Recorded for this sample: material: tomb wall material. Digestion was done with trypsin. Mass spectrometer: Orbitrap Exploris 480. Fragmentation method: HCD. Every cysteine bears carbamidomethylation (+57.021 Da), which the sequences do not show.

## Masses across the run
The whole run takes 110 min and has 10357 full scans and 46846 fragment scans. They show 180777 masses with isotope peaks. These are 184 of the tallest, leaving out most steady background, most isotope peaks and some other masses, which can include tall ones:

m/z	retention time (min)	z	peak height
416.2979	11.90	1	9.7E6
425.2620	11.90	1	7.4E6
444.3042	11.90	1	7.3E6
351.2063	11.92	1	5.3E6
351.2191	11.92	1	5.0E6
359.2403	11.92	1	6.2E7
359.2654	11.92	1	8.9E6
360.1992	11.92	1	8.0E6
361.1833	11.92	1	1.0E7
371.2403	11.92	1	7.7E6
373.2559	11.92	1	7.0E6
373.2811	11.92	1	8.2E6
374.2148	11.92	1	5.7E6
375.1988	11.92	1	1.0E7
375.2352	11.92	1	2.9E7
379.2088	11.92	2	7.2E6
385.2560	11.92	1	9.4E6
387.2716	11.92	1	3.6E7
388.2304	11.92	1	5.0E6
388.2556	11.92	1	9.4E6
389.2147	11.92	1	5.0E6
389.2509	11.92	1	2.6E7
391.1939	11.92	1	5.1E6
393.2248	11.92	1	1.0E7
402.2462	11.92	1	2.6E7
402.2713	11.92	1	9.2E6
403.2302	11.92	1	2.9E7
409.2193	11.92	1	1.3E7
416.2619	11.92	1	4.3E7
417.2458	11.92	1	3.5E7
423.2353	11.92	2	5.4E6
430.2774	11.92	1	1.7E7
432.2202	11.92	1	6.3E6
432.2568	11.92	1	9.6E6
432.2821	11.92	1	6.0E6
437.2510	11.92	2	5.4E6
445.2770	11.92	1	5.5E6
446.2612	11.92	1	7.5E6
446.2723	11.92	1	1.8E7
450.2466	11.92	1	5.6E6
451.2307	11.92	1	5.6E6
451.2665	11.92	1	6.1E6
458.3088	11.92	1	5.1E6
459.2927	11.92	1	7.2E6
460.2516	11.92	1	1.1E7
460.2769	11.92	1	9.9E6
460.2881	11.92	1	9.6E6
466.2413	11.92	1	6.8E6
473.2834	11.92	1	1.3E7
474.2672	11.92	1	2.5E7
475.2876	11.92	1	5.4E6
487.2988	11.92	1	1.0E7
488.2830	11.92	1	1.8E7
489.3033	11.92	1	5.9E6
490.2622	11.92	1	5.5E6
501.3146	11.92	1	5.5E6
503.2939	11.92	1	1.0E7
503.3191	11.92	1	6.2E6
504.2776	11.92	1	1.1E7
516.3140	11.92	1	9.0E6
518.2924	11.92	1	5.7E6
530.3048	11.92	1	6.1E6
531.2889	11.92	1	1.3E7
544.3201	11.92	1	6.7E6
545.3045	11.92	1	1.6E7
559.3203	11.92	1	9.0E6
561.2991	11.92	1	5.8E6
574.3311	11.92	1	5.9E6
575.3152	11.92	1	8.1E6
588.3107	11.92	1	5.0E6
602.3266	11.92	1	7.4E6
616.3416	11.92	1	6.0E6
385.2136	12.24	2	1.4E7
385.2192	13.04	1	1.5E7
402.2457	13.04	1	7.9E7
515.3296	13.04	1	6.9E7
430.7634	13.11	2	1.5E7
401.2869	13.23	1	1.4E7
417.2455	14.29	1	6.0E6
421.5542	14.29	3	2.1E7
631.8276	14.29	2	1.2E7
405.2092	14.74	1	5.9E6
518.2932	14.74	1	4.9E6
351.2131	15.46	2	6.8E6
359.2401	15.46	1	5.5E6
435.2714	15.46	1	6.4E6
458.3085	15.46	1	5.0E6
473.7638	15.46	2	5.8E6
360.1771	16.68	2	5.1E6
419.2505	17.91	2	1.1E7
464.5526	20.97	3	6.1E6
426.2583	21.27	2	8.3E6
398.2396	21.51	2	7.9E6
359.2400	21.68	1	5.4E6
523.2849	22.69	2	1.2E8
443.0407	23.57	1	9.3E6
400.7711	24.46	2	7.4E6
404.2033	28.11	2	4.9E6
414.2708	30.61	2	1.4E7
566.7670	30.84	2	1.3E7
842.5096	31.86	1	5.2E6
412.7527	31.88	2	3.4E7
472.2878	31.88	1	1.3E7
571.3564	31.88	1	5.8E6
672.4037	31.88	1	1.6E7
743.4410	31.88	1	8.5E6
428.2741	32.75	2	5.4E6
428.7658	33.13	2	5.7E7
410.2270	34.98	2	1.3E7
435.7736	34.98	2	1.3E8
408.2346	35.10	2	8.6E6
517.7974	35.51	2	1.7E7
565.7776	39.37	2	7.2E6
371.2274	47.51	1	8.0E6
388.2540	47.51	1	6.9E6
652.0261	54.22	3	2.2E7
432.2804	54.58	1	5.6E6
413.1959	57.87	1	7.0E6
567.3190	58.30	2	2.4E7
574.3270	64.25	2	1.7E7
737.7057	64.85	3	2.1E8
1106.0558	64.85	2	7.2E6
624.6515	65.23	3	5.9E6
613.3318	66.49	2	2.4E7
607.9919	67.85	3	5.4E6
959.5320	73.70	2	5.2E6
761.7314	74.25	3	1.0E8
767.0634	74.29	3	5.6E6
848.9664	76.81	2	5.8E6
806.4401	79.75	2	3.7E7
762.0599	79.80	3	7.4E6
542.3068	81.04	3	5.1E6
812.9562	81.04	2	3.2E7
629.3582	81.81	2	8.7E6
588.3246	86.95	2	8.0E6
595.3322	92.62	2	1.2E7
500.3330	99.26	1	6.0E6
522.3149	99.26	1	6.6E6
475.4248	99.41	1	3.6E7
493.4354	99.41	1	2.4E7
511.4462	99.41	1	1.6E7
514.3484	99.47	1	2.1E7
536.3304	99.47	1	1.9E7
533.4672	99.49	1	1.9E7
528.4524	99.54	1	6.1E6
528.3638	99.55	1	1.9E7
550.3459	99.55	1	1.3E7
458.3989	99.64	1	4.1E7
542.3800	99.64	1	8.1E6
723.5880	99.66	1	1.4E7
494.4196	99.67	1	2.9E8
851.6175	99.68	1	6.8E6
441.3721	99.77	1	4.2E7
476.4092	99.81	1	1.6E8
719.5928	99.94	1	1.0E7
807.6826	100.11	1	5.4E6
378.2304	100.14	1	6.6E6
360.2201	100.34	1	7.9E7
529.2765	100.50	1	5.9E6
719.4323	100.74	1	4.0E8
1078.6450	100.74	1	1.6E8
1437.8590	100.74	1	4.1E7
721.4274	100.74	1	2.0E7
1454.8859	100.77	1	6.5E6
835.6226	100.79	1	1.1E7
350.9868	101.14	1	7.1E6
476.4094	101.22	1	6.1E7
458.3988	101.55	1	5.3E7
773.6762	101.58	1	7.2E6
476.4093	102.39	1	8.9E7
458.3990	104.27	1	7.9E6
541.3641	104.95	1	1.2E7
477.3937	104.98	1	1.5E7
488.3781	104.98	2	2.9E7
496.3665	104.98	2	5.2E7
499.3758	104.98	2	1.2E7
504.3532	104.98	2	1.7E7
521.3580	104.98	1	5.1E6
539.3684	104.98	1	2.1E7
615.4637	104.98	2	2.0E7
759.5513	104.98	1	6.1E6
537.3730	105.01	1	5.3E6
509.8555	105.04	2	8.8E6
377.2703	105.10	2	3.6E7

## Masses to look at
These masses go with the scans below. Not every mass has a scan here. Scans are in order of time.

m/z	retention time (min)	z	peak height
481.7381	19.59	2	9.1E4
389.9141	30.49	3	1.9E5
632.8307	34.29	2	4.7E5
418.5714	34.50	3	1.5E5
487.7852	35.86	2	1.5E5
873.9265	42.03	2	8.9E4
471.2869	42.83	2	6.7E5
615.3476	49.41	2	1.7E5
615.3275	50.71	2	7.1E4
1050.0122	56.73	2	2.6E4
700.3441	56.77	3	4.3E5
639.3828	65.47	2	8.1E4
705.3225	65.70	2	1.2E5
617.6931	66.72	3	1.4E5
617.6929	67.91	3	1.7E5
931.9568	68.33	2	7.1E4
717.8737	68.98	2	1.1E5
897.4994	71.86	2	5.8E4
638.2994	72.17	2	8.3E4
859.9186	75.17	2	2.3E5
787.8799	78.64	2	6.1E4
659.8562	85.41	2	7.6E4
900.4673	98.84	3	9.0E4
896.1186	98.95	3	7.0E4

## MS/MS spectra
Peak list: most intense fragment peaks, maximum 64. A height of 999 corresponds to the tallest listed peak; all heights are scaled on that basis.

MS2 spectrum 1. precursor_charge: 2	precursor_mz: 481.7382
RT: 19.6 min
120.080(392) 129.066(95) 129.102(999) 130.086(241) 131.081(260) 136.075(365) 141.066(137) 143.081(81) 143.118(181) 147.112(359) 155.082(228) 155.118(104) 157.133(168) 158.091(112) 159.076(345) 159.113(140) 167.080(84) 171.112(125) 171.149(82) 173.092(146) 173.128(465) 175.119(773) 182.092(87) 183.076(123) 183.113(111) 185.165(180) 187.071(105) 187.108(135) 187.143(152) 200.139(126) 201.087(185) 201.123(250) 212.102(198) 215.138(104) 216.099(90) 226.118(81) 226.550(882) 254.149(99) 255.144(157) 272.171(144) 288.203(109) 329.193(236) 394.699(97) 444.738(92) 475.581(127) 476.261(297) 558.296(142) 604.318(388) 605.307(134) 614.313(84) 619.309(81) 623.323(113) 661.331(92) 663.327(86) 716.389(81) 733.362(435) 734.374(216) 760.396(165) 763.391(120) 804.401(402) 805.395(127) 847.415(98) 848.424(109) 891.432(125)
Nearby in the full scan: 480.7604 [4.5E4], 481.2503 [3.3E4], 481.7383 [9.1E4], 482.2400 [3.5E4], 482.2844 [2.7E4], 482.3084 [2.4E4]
Potential peptides:
- ASAEQFGPR (prob. 99%)
Peak identities: 120.080 -> immonium F; 131.081 -> a2; 141.066 -> b2-H2O; 158.091 -> y1-NH3; 159.076 -> b2; 175.119 -> y1; 212.102 -> b3-H2O; 255.144 -> y2-NH3; 272.171 -> y2; 329.193 -> y3; 476.261 -> y4; 604.318 -> y5; 733.362 -> y6; 804.401 -> y7; 891.432 -> y8

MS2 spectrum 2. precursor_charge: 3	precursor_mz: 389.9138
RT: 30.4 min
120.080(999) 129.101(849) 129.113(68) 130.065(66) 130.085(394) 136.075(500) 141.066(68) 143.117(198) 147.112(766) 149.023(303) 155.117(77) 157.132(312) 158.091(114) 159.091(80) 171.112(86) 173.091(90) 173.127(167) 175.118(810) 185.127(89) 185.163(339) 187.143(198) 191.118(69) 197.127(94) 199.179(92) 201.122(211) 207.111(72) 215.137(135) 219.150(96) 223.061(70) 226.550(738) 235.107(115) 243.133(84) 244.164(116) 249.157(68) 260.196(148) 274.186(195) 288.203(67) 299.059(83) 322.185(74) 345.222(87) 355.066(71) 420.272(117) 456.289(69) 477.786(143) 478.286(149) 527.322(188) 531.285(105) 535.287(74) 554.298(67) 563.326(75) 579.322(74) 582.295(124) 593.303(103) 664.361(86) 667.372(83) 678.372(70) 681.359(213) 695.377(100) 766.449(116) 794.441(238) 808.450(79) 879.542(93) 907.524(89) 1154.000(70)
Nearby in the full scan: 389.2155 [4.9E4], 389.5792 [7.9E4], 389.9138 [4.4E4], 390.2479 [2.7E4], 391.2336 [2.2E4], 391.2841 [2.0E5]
Potential peptides:
- IVDRPNVLIK with an M+1 precursor (prob. 99%)
Peak identities: 129.101 -> y1-H2O; 129.113 -> immonium R; 130.085 -> y1-NH3; 147.112 -> y1; 185.163 -> a2; 187.143 -> y3++; 260.196 -> y2; 420.272 -> y7++; 477.786 -> y8++; 478.286 -> y8++ isotope; 527.322 -> y9++; 563.326 -> b5-H2O; 695.377 -> b6; 766.449 -> a7; 794.441 -> b7; 907.524 -> b8

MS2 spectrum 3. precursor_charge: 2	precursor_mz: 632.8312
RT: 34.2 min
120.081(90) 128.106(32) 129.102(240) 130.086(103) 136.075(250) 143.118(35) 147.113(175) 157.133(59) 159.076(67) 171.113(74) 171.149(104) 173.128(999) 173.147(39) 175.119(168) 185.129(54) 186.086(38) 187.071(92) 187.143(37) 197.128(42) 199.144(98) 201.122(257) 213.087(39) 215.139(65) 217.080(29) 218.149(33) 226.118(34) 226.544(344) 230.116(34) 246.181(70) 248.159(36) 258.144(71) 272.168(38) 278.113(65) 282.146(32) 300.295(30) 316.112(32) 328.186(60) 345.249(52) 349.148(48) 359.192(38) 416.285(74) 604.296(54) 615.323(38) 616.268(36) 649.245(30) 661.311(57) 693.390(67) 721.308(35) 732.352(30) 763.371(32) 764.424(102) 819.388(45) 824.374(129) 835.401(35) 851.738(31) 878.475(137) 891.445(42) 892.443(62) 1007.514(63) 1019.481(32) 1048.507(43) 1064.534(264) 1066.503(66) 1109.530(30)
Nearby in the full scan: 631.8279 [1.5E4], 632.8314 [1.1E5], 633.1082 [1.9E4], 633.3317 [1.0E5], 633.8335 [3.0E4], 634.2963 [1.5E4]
Potential peptides:
- SLGENANYAVVK (prob. 99%)
Peak identities: 129.102 -> y1-H2O; 130.086 -> y1-NH3; 136.075 -> immonium Y; 143.118 -> int(LG-CO); 147.113 -> y1; 159.076 -> int(GE-CO); 171.113 -> int(LG); 171.149 -> int(VV-CO); 173.128 -> a2; 186.086 -> int(NA); 187.071 -> int(GE); 199.144 -> int(VV); 201.122 -> b2; 246.181 -> y2; 258.144 -> b3; 278.113 -> int(NY); 345.249 -> y3; 349.148 -> int(ANY); 416.285 -> y4; 693.390 -> y6; 764.424 -> y7; 878.475 -> y8; 1007.514 -> y9; 1019.481 -> b10; 1064.534 -> y10

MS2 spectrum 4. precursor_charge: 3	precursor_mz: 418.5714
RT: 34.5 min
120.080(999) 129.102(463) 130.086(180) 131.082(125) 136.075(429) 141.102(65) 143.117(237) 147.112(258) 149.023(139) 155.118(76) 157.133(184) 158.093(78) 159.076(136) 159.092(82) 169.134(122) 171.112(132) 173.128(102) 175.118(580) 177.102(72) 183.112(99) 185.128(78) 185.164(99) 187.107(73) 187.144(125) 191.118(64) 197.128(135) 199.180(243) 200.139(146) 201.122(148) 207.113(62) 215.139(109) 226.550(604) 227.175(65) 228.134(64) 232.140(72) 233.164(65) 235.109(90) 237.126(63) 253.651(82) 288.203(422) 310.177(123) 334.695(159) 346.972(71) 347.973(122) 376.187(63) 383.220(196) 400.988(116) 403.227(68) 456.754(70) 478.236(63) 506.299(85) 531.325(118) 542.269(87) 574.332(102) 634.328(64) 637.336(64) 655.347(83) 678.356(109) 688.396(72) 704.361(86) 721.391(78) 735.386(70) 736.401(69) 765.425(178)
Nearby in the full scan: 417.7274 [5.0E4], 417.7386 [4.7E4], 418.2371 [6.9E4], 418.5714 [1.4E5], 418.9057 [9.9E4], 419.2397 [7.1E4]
Potential peptides:
- ILDFPHKDLR (prob. 99%)
Peak identities: 120.080 -> immonium F; 158.093 -> y1-NH3; 175.118 -> y1; 199.180 -> a2; 227.175 -> b2; 288.203 -> y2; 334.695 -> y5++; 376.187 -> int(LDF); 383.220 -> y6++; 403.227 -> y3; 456.754 -> y7++; 478.236 -> int(PHKD); 531.325 -> y4; 765.425 -> y6

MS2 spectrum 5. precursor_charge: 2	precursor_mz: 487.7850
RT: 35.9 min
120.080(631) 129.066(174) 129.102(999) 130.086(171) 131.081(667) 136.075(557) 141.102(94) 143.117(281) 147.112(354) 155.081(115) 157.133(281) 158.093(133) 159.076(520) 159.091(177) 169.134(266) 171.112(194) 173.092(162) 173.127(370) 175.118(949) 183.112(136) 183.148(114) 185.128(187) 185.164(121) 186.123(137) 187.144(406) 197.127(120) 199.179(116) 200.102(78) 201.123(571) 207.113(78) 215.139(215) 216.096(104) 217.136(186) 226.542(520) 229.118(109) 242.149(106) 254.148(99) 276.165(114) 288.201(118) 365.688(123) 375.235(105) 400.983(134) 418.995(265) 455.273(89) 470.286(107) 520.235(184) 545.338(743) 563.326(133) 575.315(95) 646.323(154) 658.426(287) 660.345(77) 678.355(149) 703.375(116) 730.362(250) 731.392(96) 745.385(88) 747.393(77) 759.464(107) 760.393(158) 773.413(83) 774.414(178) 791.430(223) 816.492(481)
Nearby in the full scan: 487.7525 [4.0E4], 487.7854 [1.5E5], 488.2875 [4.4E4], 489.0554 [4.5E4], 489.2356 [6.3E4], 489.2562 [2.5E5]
Potential peptides:
- TGGTLVASIR (prob. 98%)
Peak identities: 131.081 -> a2; 158.093 -> y1-NH3; 159.076 -> b2; 175.118 -> y1; 216.096 -> b3; 288.201 -> y2; 375.235 -> y3; 545.338 -> y5; 658.426 -> y6; 759.464 -> y7; 816.492 -> y8

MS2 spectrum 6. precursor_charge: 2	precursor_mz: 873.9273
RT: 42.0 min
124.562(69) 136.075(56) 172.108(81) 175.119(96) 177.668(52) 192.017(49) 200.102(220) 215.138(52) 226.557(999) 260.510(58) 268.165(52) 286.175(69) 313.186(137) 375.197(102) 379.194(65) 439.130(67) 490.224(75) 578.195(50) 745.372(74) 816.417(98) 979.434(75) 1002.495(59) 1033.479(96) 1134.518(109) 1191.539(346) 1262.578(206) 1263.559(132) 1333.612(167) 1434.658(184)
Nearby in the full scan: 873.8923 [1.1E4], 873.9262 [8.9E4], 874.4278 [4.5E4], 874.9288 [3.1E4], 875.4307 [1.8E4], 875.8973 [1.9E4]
Potential peptides:
- QAITAAGTGCAAALDAER (prob. 99%)
Peak identities: 172.108 -> a2; 175.119 -> y1; 200.102 -> b2; 215.138 -> int(IT); 268.165 -> int(AIT-H2O); 286.175 -> int(AIT); 313.186 -> b3; 375.197 -> y3; 490.224 -> y4; 816.417 -> y8; 1033.479 -> y10; 1134.518 -> y11; 1191.539 -> y12; 1262.578 -> y13; 1333.612 -> y14; 1434.658 -> y15

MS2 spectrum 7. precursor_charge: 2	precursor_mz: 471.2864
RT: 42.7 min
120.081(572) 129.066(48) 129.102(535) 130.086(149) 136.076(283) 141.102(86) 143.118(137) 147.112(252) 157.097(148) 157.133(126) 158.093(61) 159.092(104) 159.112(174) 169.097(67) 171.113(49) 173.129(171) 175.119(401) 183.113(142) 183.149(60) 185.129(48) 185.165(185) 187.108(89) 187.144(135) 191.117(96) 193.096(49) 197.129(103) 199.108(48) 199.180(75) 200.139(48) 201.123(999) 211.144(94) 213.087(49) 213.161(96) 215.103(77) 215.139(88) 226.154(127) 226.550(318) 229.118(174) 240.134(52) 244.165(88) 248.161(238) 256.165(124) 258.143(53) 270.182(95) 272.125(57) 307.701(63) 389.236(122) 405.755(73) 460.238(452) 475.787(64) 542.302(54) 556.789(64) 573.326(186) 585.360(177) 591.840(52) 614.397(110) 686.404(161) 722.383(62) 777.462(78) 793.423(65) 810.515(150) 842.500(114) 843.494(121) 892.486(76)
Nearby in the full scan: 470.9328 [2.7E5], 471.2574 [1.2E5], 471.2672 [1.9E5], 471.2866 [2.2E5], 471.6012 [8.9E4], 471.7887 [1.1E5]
Potential peptides:
- VGVILPDTK (prob. 99%)
Peak identities: 129.102 -> a2; 130.086 -> y1-NH3; 147.112 -> y1; 157.097 -> b2; 248.161 -> y2; 256.165 -> b3; 270.182 -> int(GVI); 460.238 -> y4; 573.326 -> y5; 686.404 -> y6; 842.500 -> y8

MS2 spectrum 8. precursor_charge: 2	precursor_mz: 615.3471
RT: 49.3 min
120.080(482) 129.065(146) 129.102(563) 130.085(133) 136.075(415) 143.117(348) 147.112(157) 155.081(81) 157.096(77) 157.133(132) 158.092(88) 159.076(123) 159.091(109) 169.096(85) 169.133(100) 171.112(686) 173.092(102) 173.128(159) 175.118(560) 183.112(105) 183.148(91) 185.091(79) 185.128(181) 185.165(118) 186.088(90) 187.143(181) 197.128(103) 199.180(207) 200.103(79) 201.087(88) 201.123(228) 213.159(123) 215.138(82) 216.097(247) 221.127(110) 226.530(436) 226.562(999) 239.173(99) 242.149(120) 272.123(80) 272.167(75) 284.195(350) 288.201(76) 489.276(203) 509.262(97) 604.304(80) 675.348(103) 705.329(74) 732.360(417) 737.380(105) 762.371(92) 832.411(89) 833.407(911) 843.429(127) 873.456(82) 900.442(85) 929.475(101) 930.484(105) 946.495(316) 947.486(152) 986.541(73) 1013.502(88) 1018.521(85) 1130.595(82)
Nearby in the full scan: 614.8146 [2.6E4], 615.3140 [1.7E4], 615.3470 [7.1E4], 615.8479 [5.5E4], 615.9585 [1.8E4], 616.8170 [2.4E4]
Potential peptides:
- VALITGADSGIGR (prob. 99%)
Peak identities: 143.117 -> a2; 158.092 -> y1-NH3; 171.112 -> b2; 175.118 -> y1; 284.195 -> b3; 489.276 -> y5; 604.304 -> y6; 732.360 -> y8; 833.407 -> y9; 946.495 -> y10

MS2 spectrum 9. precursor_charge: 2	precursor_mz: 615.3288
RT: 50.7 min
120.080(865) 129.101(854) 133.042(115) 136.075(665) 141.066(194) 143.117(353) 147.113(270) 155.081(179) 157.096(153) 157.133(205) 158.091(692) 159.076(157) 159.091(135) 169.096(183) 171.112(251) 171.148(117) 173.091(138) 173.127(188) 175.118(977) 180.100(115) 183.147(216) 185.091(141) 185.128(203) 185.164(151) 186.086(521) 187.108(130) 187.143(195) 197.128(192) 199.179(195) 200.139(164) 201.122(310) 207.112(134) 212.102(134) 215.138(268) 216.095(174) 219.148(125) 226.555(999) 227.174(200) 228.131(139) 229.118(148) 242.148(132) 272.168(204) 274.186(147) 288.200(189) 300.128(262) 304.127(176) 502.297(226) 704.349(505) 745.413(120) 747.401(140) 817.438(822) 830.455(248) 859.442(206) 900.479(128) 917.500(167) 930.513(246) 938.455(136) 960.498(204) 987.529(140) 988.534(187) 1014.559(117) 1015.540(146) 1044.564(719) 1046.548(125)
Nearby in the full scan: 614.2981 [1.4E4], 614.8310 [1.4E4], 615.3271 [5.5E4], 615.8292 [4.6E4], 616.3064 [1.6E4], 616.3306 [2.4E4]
Potential peptides:
- NAGGIISDDVIR (prob. 99%)
Peak identities: 158.091 -> a2; 175.118 -> y1; 186.086 -> b2; 228.131 -> int(GGI); 288.200 -> y2; 300.128 -> b4; 502.297 -> y4; 704.349 -> y6; 817.438 -> y7; 930.513 -> y8; 987.529 -> y9; 1044.564 -> y10

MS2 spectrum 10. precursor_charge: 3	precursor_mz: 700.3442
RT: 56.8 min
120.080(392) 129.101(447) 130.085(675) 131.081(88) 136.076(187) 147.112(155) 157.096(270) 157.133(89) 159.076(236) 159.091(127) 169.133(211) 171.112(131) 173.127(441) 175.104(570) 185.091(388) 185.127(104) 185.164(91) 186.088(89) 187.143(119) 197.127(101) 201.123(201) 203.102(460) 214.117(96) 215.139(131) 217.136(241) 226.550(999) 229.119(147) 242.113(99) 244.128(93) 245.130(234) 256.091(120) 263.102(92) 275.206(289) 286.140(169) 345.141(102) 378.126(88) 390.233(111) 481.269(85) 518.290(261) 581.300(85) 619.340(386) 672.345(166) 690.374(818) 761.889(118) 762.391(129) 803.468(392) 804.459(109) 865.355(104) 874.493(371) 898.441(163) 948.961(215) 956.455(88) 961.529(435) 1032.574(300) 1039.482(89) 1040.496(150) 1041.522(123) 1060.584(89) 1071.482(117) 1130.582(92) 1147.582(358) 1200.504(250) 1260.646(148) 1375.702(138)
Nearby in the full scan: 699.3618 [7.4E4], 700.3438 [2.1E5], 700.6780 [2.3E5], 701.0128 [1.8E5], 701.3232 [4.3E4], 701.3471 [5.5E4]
Potential peptides:
- TTTGTDFDLDASAIATGADKK (prob. 99%)
Peak identities: 120.080 -> immonium F; 129.101 -> y1-H2O; 130.085 -> y1-NH3; 131.081 -> int(TG-CO); 147.112 -> y1; 157.133 -> int(AI-CO); 159.076 -> int(TG); 175.104 -> a2; 185.091 -> b2-H2O; 185.127 -> int(AI); 201.123 -> int(DL-CO); 203.102 -> b2; 229.119 -> int(DL); 244.128 -> int(DK); 263.102 -> int(DF); 275.206 -> y2; 286.140 -> b3-H2O; 345.141 -> int(DASA); 378.126 -> int(DFD); 390.233 -> y3; 481.269 -> y10++; 518.290 -> y5; 619.340 -> y6; 690.374 -> y7; 761.889 -> y15++; 762.391 -> y15++ isotope; 803.468 -> y8; 874.493 -> y9; 898.441 -> y18++; 948.961 -> y19++; 961.529 -> y10; 1032.574 -> y11; 1130.582 -> y12-NH3; 1147.582 -> y12; 1375.702 -> y14

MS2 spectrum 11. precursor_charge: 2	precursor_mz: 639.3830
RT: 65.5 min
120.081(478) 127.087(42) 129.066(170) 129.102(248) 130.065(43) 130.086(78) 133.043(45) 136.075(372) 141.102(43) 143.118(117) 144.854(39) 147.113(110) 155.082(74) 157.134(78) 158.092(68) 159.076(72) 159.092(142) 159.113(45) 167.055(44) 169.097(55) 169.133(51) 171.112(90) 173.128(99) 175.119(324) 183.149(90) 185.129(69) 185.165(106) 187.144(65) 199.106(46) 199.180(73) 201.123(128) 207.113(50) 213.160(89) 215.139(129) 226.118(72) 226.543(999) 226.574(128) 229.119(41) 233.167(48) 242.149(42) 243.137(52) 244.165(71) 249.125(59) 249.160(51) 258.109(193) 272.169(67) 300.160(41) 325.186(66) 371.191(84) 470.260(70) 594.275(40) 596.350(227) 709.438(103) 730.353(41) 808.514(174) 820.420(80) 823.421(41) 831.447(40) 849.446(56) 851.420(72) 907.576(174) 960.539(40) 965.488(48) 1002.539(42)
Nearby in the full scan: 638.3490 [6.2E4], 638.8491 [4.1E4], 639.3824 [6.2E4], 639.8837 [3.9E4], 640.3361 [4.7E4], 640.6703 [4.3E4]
Potential peptides:
- GAEIVVIPAGVPR (prob. 99%)
Peak identities: 129.066 -> b2; 158.092 -> y1-NH3; 175.119 -> y1; 226.118 -> int(PAG); 258.109 -> b3; 272.169 -> y2; 325.186 -> int(PAGV); 371.191 -> b4; 470.260 -> b5; 596.350 -> y6; 709.438 -> y7; 808.514 -> y8; 907.576 -> y9

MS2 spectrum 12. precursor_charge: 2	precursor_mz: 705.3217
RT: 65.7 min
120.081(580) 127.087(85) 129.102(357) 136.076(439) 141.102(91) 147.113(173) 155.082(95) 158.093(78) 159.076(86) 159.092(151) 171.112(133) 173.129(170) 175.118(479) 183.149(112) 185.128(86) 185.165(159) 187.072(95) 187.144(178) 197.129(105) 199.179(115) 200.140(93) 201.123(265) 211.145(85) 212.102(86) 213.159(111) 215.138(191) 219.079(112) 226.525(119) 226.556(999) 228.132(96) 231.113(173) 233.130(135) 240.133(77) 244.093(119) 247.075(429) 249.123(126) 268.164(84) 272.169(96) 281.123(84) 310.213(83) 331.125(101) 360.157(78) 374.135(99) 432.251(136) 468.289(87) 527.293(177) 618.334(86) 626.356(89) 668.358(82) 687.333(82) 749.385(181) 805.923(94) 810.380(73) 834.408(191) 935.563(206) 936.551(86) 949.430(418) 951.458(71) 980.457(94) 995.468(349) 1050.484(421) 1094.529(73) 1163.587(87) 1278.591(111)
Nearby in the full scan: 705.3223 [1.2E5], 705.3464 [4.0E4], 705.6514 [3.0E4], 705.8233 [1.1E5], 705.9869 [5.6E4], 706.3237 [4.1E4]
Potential peptides:
- MDLTDESWSAVR (prob. 99%)
Peak identities: 158.093 -> y1-NH3; 159.092 -> immonium W; 175.118 -> y1; 219.079 -> a2; 247.075 -> b2; 360.157 -> b3; 432.251 -> y4; 618.334 -> y5; 834.408 -> y7; 949.430 -> y8; 1050.484 -> y9; 1278.591 -> y11

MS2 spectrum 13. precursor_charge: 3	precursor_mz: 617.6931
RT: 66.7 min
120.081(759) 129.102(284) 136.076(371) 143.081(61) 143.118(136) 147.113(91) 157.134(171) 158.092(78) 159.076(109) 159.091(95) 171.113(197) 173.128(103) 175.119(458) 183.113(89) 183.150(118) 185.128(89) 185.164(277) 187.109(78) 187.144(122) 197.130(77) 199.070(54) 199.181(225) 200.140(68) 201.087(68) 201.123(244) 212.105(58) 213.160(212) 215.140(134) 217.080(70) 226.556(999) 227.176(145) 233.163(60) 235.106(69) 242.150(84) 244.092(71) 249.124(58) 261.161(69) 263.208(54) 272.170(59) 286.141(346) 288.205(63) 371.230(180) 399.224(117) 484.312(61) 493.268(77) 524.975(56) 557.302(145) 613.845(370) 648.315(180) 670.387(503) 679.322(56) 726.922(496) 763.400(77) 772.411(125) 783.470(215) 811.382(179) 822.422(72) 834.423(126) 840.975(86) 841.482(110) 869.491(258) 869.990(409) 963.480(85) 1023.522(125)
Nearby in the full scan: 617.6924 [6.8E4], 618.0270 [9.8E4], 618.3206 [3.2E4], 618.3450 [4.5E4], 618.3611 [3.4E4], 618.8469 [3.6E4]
Potential peptides:
- IGDLLILQGRPCQVIR (prob. 99%)
Peak identities: 143.118 -> a2; 158.092 -> y1-NH3; 171.113 -> b2; 175.119 -> y1; 286.141 -> b3; 288.205 -> y2; 371.230 -> a4; 399.224 -> b4; 493.268 -> y8++; 557.302 -> y9++; 613.845 -> y10++; 670.387 -> y11++; 726.922 -> y12++; 772.411 -> y6; 783.470 -> y13++; 840.975 -> y14++; 841.482 -> y14++ isotope; 869.491 -> y15++; 869.990 -> y15++ isotope

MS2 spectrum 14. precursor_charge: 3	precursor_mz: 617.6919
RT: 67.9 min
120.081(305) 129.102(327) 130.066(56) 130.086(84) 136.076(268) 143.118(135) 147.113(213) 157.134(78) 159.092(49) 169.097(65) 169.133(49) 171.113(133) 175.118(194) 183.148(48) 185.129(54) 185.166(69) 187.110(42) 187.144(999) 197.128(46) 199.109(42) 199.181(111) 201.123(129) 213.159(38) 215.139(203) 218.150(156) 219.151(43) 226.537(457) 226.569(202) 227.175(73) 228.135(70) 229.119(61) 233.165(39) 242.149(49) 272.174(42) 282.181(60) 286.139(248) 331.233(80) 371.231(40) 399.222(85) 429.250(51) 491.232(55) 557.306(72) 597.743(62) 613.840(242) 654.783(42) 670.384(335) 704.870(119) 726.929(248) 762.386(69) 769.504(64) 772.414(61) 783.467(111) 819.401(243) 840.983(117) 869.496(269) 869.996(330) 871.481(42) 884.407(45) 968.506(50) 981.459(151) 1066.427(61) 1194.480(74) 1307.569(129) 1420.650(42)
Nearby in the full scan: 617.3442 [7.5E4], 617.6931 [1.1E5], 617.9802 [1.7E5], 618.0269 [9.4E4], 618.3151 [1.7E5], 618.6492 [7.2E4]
The same precursor as scan 13. Shared peaks include scan 13's y6, y9++, y10++, y11++, y12++, y13++, y14++ and y15++.
Potential peptides:
- IGDLLILQGRPCQVIR (prob. 99%)
Peak identities: 143.118 -> a2; 171.113 -> b2; 175.118 -> y1; 286.139 -> b3; 371.231 -> a4; 399.222 -> b4; 557.306 -> y9++; 613.840 -> y10++; 670.384 -> y11++; 726.929 -> y12++; 772.414 -> y6; 783.467 -> y13++; 840.983 -> y14++; 869.496 -> y15++; 869.996 -> y15++ isotope; 968.506 -> y8-NH3

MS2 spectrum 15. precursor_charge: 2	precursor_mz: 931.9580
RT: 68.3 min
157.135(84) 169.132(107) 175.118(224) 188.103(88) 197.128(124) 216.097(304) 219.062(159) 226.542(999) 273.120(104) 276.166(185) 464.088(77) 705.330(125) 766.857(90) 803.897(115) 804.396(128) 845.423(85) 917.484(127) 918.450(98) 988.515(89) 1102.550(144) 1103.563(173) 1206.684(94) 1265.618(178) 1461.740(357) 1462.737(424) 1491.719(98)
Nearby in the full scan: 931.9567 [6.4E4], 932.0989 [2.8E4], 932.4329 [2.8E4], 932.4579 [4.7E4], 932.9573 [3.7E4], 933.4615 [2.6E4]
Potential peptides:
- NTGEPVYNAIVWQDTR (prob. 99%)
Peak identities: 169.132 -> int(PV-CO); 175.118 -> y1; 188.103 -> a2; 197.128 -> int(PV); 216.097 -> b2; 273.120 -> b3; 276.166 -> y2; 705.330 -> y5; 804.396 -> y6; 917.484 -> y7; 988.515 -> y8; 1102.550 -> y9; 1103.563 -> y9 isotope; 1265.618 -> y10; 1461.740 -> y12; 1462.737 -> y12 isotope

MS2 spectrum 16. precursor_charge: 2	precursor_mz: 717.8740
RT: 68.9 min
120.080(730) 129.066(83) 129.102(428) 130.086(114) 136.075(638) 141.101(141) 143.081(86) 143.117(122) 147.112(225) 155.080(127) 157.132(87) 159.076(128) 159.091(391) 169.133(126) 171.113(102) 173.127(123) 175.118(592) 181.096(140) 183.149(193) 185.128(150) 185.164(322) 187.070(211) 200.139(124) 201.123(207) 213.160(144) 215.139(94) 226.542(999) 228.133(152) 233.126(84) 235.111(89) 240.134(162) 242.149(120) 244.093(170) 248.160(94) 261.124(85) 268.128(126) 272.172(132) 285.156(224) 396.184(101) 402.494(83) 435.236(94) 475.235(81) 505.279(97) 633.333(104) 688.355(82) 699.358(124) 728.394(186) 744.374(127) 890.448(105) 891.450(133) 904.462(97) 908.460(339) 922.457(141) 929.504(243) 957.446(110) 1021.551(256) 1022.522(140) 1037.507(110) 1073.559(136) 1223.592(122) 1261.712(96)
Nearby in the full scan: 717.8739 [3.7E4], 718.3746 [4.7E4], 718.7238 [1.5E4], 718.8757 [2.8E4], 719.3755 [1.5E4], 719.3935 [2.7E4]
Potential peptides:
- EGVQIFQQAWTK (prob. 95%)
Peak identities: 120.080 -> immonium F; 129.102 -> y1-H2O; 130.086 -> y1-NH3; 147.112 -> y1; 159.076 -> a2; 159.091 -> immonium W; 187.070 -> b2; 248.160 -> y2; 268.128 -> b3-H2O; 285.156 -> int(GVQ); 396.184 -> b4-H2O; 505.279 -> y4; 633.333 -> y5; 890.448 -> y7-H2O; 908.460 -> y7; 1021.551 -> y8

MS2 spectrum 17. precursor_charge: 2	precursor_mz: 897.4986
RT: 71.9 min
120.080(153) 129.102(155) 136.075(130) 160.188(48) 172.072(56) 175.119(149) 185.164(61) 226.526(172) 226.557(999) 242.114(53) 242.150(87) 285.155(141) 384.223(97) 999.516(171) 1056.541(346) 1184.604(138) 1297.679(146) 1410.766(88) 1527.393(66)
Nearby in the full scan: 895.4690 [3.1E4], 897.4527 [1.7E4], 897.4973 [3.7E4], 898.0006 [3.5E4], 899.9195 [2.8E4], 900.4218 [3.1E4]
Potential peptides:
- GNIVILQGPLGGSGEINR (prob. 90%)
Peak identities: 172.072 -> b2; 175.119 -> y1; 242.150 -> int(LQ); 285.155 -> b3; 384.223 -> b4; 999.516 -> y10; 1056.541 -> y11; 1184.604 -> y12; 1297.679 -> y13; 1410.766 -> y14

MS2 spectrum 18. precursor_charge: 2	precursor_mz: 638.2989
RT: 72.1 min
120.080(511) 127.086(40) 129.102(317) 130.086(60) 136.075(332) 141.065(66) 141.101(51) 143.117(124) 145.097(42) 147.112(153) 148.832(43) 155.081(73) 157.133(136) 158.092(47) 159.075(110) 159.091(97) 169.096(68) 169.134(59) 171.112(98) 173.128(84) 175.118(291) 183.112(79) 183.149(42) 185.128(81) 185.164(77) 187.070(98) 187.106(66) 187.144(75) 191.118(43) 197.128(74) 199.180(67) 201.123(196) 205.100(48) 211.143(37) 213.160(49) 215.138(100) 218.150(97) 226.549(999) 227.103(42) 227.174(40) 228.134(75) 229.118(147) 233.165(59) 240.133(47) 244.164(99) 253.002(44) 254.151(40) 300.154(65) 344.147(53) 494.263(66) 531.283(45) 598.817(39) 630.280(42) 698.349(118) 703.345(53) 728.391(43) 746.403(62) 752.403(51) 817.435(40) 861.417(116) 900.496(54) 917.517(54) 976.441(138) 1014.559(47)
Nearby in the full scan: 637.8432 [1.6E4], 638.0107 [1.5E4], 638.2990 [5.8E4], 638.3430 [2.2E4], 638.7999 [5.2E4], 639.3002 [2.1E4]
Potential peptides:
- ADIDYGFFEAK (prob. 99%)
Peak identities: 120.080 -> immonium F; 129.102 -> y1-H2O; 130.086 -> y1-NH3; 136.075 -> immonium Y; 147.112 -> y1; 159.075 -> a2; 187.070 -> b2; 201.123 -> y2-NH3; 218.150 -> y2; 300.154 -> b3; 344.147 -> int(DID); 494.263 -> y4; 698.349 -> y6; 861.417 -> y7; 976.441 -> y8

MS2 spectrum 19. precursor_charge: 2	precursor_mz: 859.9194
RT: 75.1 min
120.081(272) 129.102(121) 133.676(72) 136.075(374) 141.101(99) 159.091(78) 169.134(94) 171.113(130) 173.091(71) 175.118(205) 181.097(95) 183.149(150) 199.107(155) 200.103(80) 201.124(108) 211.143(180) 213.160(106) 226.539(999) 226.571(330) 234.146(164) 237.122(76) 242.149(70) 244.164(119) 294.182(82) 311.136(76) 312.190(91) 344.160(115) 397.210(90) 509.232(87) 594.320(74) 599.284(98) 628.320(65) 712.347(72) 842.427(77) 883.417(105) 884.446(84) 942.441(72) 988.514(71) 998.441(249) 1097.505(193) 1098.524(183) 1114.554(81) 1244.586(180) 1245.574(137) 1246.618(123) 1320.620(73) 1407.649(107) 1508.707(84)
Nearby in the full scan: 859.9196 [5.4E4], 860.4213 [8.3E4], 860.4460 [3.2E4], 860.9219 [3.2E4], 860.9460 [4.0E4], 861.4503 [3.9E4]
Potential peptides:
- LPTYFVDGNLSDYSK (prob. 99%)
Peak identities: 120.081 -> immonium F; 129.102 -> y1-H2O; 136.075 -> immonium Y; 183.149 -> a2; 211.143 -> b2; 234.146 -> y2; 294.182 -> b3-H2O; 312.190 -> b3; 397.210 -> y3; 712.347 -> y6; 883.417 -> y8; 998.441 -> y9; 1097.505 -> y10; 1244.586 -> y11; 1407.649 -> y12; 1508.707 -> y13

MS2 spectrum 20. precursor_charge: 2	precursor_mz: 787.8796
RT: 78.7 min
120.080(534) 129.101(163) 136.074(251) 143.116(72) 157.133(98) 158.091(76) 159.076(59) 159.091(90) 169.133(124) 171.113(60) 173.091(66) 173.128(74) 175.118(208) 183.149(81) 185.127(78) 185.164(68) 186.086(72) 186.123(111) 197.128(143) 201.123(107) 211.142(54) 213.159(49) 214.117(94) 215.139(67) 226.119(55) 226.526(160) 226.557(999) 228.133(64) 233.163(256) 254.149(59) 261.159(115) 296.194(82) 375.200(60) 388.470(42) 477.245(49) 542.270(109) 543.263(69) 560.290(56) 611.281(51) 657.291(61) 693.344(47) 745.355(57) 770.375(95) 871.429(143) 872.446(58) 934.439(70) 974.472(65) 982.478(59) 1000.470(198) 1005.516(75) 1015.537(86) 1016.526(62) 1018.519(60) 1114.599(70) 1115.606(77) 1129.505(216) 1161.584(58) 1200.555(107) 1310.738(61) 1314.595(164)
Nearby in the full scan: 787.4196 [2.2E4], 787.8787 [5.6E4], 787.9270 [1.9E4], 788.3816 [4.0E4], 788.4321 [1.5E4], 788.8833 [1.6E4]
Potential peptides:
- FLNAEETLDFYGR (prob. 99%)
Peak identities: 120.080 -> immonium F; 136.074 -> immonium Y; 158.091 -> y1-NH3; 175.118 -> y1; 233.163 -> a2; 261.159 -> b2; 375.200 -> b3; 542.270 -> y4; 657.291 -> y5; 770.375 -> y6; 871.429 -> y7; 1000.470 -> y8; 1129.505 -> y9; 1200.555 -> y10; 1314.595 -> y11

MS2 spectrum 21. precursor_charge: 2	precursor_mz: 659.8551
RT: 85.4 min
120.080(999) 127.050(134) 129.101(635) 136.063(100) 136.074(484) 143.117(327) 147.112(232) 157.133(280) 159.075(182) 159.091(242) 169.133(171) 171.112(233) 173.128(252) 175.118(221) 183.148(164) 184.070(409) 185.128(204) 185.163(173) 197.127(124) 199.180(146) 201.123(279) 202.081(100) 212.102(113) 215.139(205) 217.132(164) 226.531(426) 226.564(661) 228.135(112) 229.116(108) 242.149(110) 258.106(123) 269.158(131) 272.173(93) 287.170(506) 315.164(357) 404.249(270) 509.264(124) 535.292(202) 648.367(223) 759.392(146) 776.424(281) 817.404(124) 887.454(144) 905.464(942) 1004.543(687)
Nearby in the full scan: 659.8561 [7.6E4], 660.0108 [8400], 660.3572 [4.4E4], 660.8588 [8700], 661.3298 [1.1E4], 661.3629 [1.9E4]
Potential peptides:
- GSGLVEQLMGSLK (prob. 99%)
Peak identities: 127.050 -> b2-H2O; 129.101 -> y1-H2O; 147.112 -> y1; 184.070 -> b3-H2O; 202.081 -> b3; 287.170 -> a4; 315.164 -> b4; 404.249 -> y4; 535.292 -> y5; 648.367 -> y6; 759.392 -> y7-NH3; 776.424 -> y7; 887.454 -> y8-H2O; 905.464 -> y8; 1004.543 -> y9

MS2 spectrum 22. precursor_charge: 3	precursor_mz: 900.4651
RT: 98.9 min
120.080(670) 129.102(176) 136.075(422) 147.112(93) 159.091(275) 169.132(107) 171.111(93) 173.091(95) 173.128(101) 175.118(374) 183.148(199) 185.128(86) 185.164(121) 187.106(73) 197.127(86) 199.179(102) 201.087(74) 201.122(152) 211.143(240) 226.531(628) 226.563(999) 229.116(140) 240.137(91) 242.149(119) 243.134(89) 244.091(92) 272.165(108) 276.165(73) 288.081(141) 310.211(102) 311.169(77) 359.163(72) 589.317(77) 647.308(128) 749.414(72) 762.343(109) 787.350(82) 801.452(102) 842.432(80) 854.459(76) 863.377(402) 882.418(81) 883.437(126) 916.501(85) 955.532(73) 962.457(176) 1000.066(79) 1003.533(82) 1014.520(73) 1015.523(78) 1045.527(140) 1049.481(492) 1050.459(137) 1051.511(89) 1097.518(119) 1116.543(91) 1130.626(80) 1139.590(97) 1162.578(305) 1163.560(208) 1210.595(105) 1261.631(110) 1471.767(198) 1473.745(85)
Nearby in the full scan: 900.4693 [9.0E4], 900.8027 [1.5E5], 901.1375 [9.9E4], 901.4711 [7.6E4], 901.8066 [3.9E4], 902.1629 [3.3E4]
Potential peptides:
- DGDVATEVIGGTLPLVLSVTDQSGEAR (prob. 90%)
Peak identities: 175.118 -> y1; 288.081 -> b3; 310.211 -> int(PLV); 647.308 -> y6; 762.343 -> y7; 787.350 -> b8; 863.377 -> y8; 882.418 -> b9-H2O; 962.457 -> y9; 1049.481 -> y10; 1097.518 -> b12-H2O; 1162.578 -> y11; 1210.595 -> b13-H2O; 1261.631 -> y12; 1471.767 -> y14

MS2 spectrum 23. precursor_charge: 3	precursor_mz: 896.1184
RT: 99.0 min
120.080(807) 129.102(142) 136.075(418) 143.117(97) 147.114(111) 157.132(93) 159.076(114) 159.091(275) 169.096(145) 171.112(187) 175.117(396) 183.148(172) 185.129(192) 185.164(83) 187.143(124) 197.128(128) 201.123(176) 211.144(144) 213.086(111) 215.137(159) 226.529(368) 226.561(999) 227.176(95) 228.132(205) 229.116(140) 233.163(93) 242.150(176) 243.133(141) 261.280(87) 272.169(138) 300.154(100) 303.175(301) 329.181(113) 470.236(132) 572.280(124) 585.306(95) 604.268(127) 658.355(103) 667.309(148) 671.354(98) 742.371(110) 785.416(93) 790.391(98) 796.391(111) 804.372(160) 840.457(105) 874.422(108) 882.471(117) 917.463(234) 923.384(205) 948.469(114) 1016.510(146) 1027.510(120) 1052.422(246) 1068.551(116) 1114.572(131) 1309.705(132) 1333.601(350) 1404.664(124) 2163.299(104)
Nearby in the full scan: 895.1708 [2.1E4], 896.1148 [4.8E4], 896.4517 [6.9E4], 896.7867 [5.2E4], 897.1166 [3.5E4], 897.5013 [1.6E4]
Potential peptides:
- GVQNAVTAVVETLAPAIEGFDADDQR (prob. 90%)
Peak identities: 120.080 -> immonium F; 129.102 -> a2; 175.117 -> y1; 300.154 -> int(IEG); 303.175 -> y2; 470.236 -> b5; 604.268 -> y5; 667.309 -> y12++; 840.457 -> b9; 874.422 -> y16++; 923.384 -> y8; 1052.422 -> y9; 1068.551 -> b11; 1333.601 -> y12; 1404.664 -> y13

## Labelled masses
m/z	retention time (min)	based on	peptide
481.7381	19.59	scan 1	ASAEQFGPR
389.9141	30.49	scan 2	IVDRPNVLIK with an M+1 precursor
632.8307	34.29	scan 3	SLGENANYAVVK
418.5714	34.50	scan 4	ILDFPHKDLR
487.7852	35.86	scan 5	TGGTLVASIR
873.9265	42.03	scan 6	QAITAAGTGCAAALDAER
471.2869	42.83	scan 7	VGVILPDTK
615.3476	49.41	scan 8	VALITGADSGIGR
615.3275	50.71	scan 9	NAGGIISDDVIR
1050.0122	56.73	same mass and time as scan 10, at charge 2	TTTGTDFDLDASAIATGADKK
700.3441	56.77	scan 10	TTTGTDFDLDASAIATGADKK
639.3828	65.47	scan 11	GAEIVVIPAGVPR
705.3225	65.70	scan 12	MDLTDESWSAVR
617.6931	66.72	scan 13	IGDLLILQGRPCQVIR
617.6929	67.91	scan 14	IGDLLILQGRPCQVIR
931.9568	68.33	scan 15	NTGEPVYNAIVWQDTR
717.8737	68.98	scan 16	EGVQIFQQAWTK
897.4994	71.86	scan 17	GNIVILQGPLGGSGEINR
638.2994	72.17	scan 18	ADIDYGFFEAK
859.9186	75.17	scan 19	LPTYFVDGNLSDYSK
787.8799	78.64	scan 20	FLNAEETLDFYGR
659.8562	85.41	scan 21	GSGLVEQLMGSLK
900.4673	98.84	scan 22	DGDVATEVIGGTLPLVLSVTDQSGEAR
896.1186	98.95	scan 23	GVQNAVTAVVETLAPAIEGFDADDQR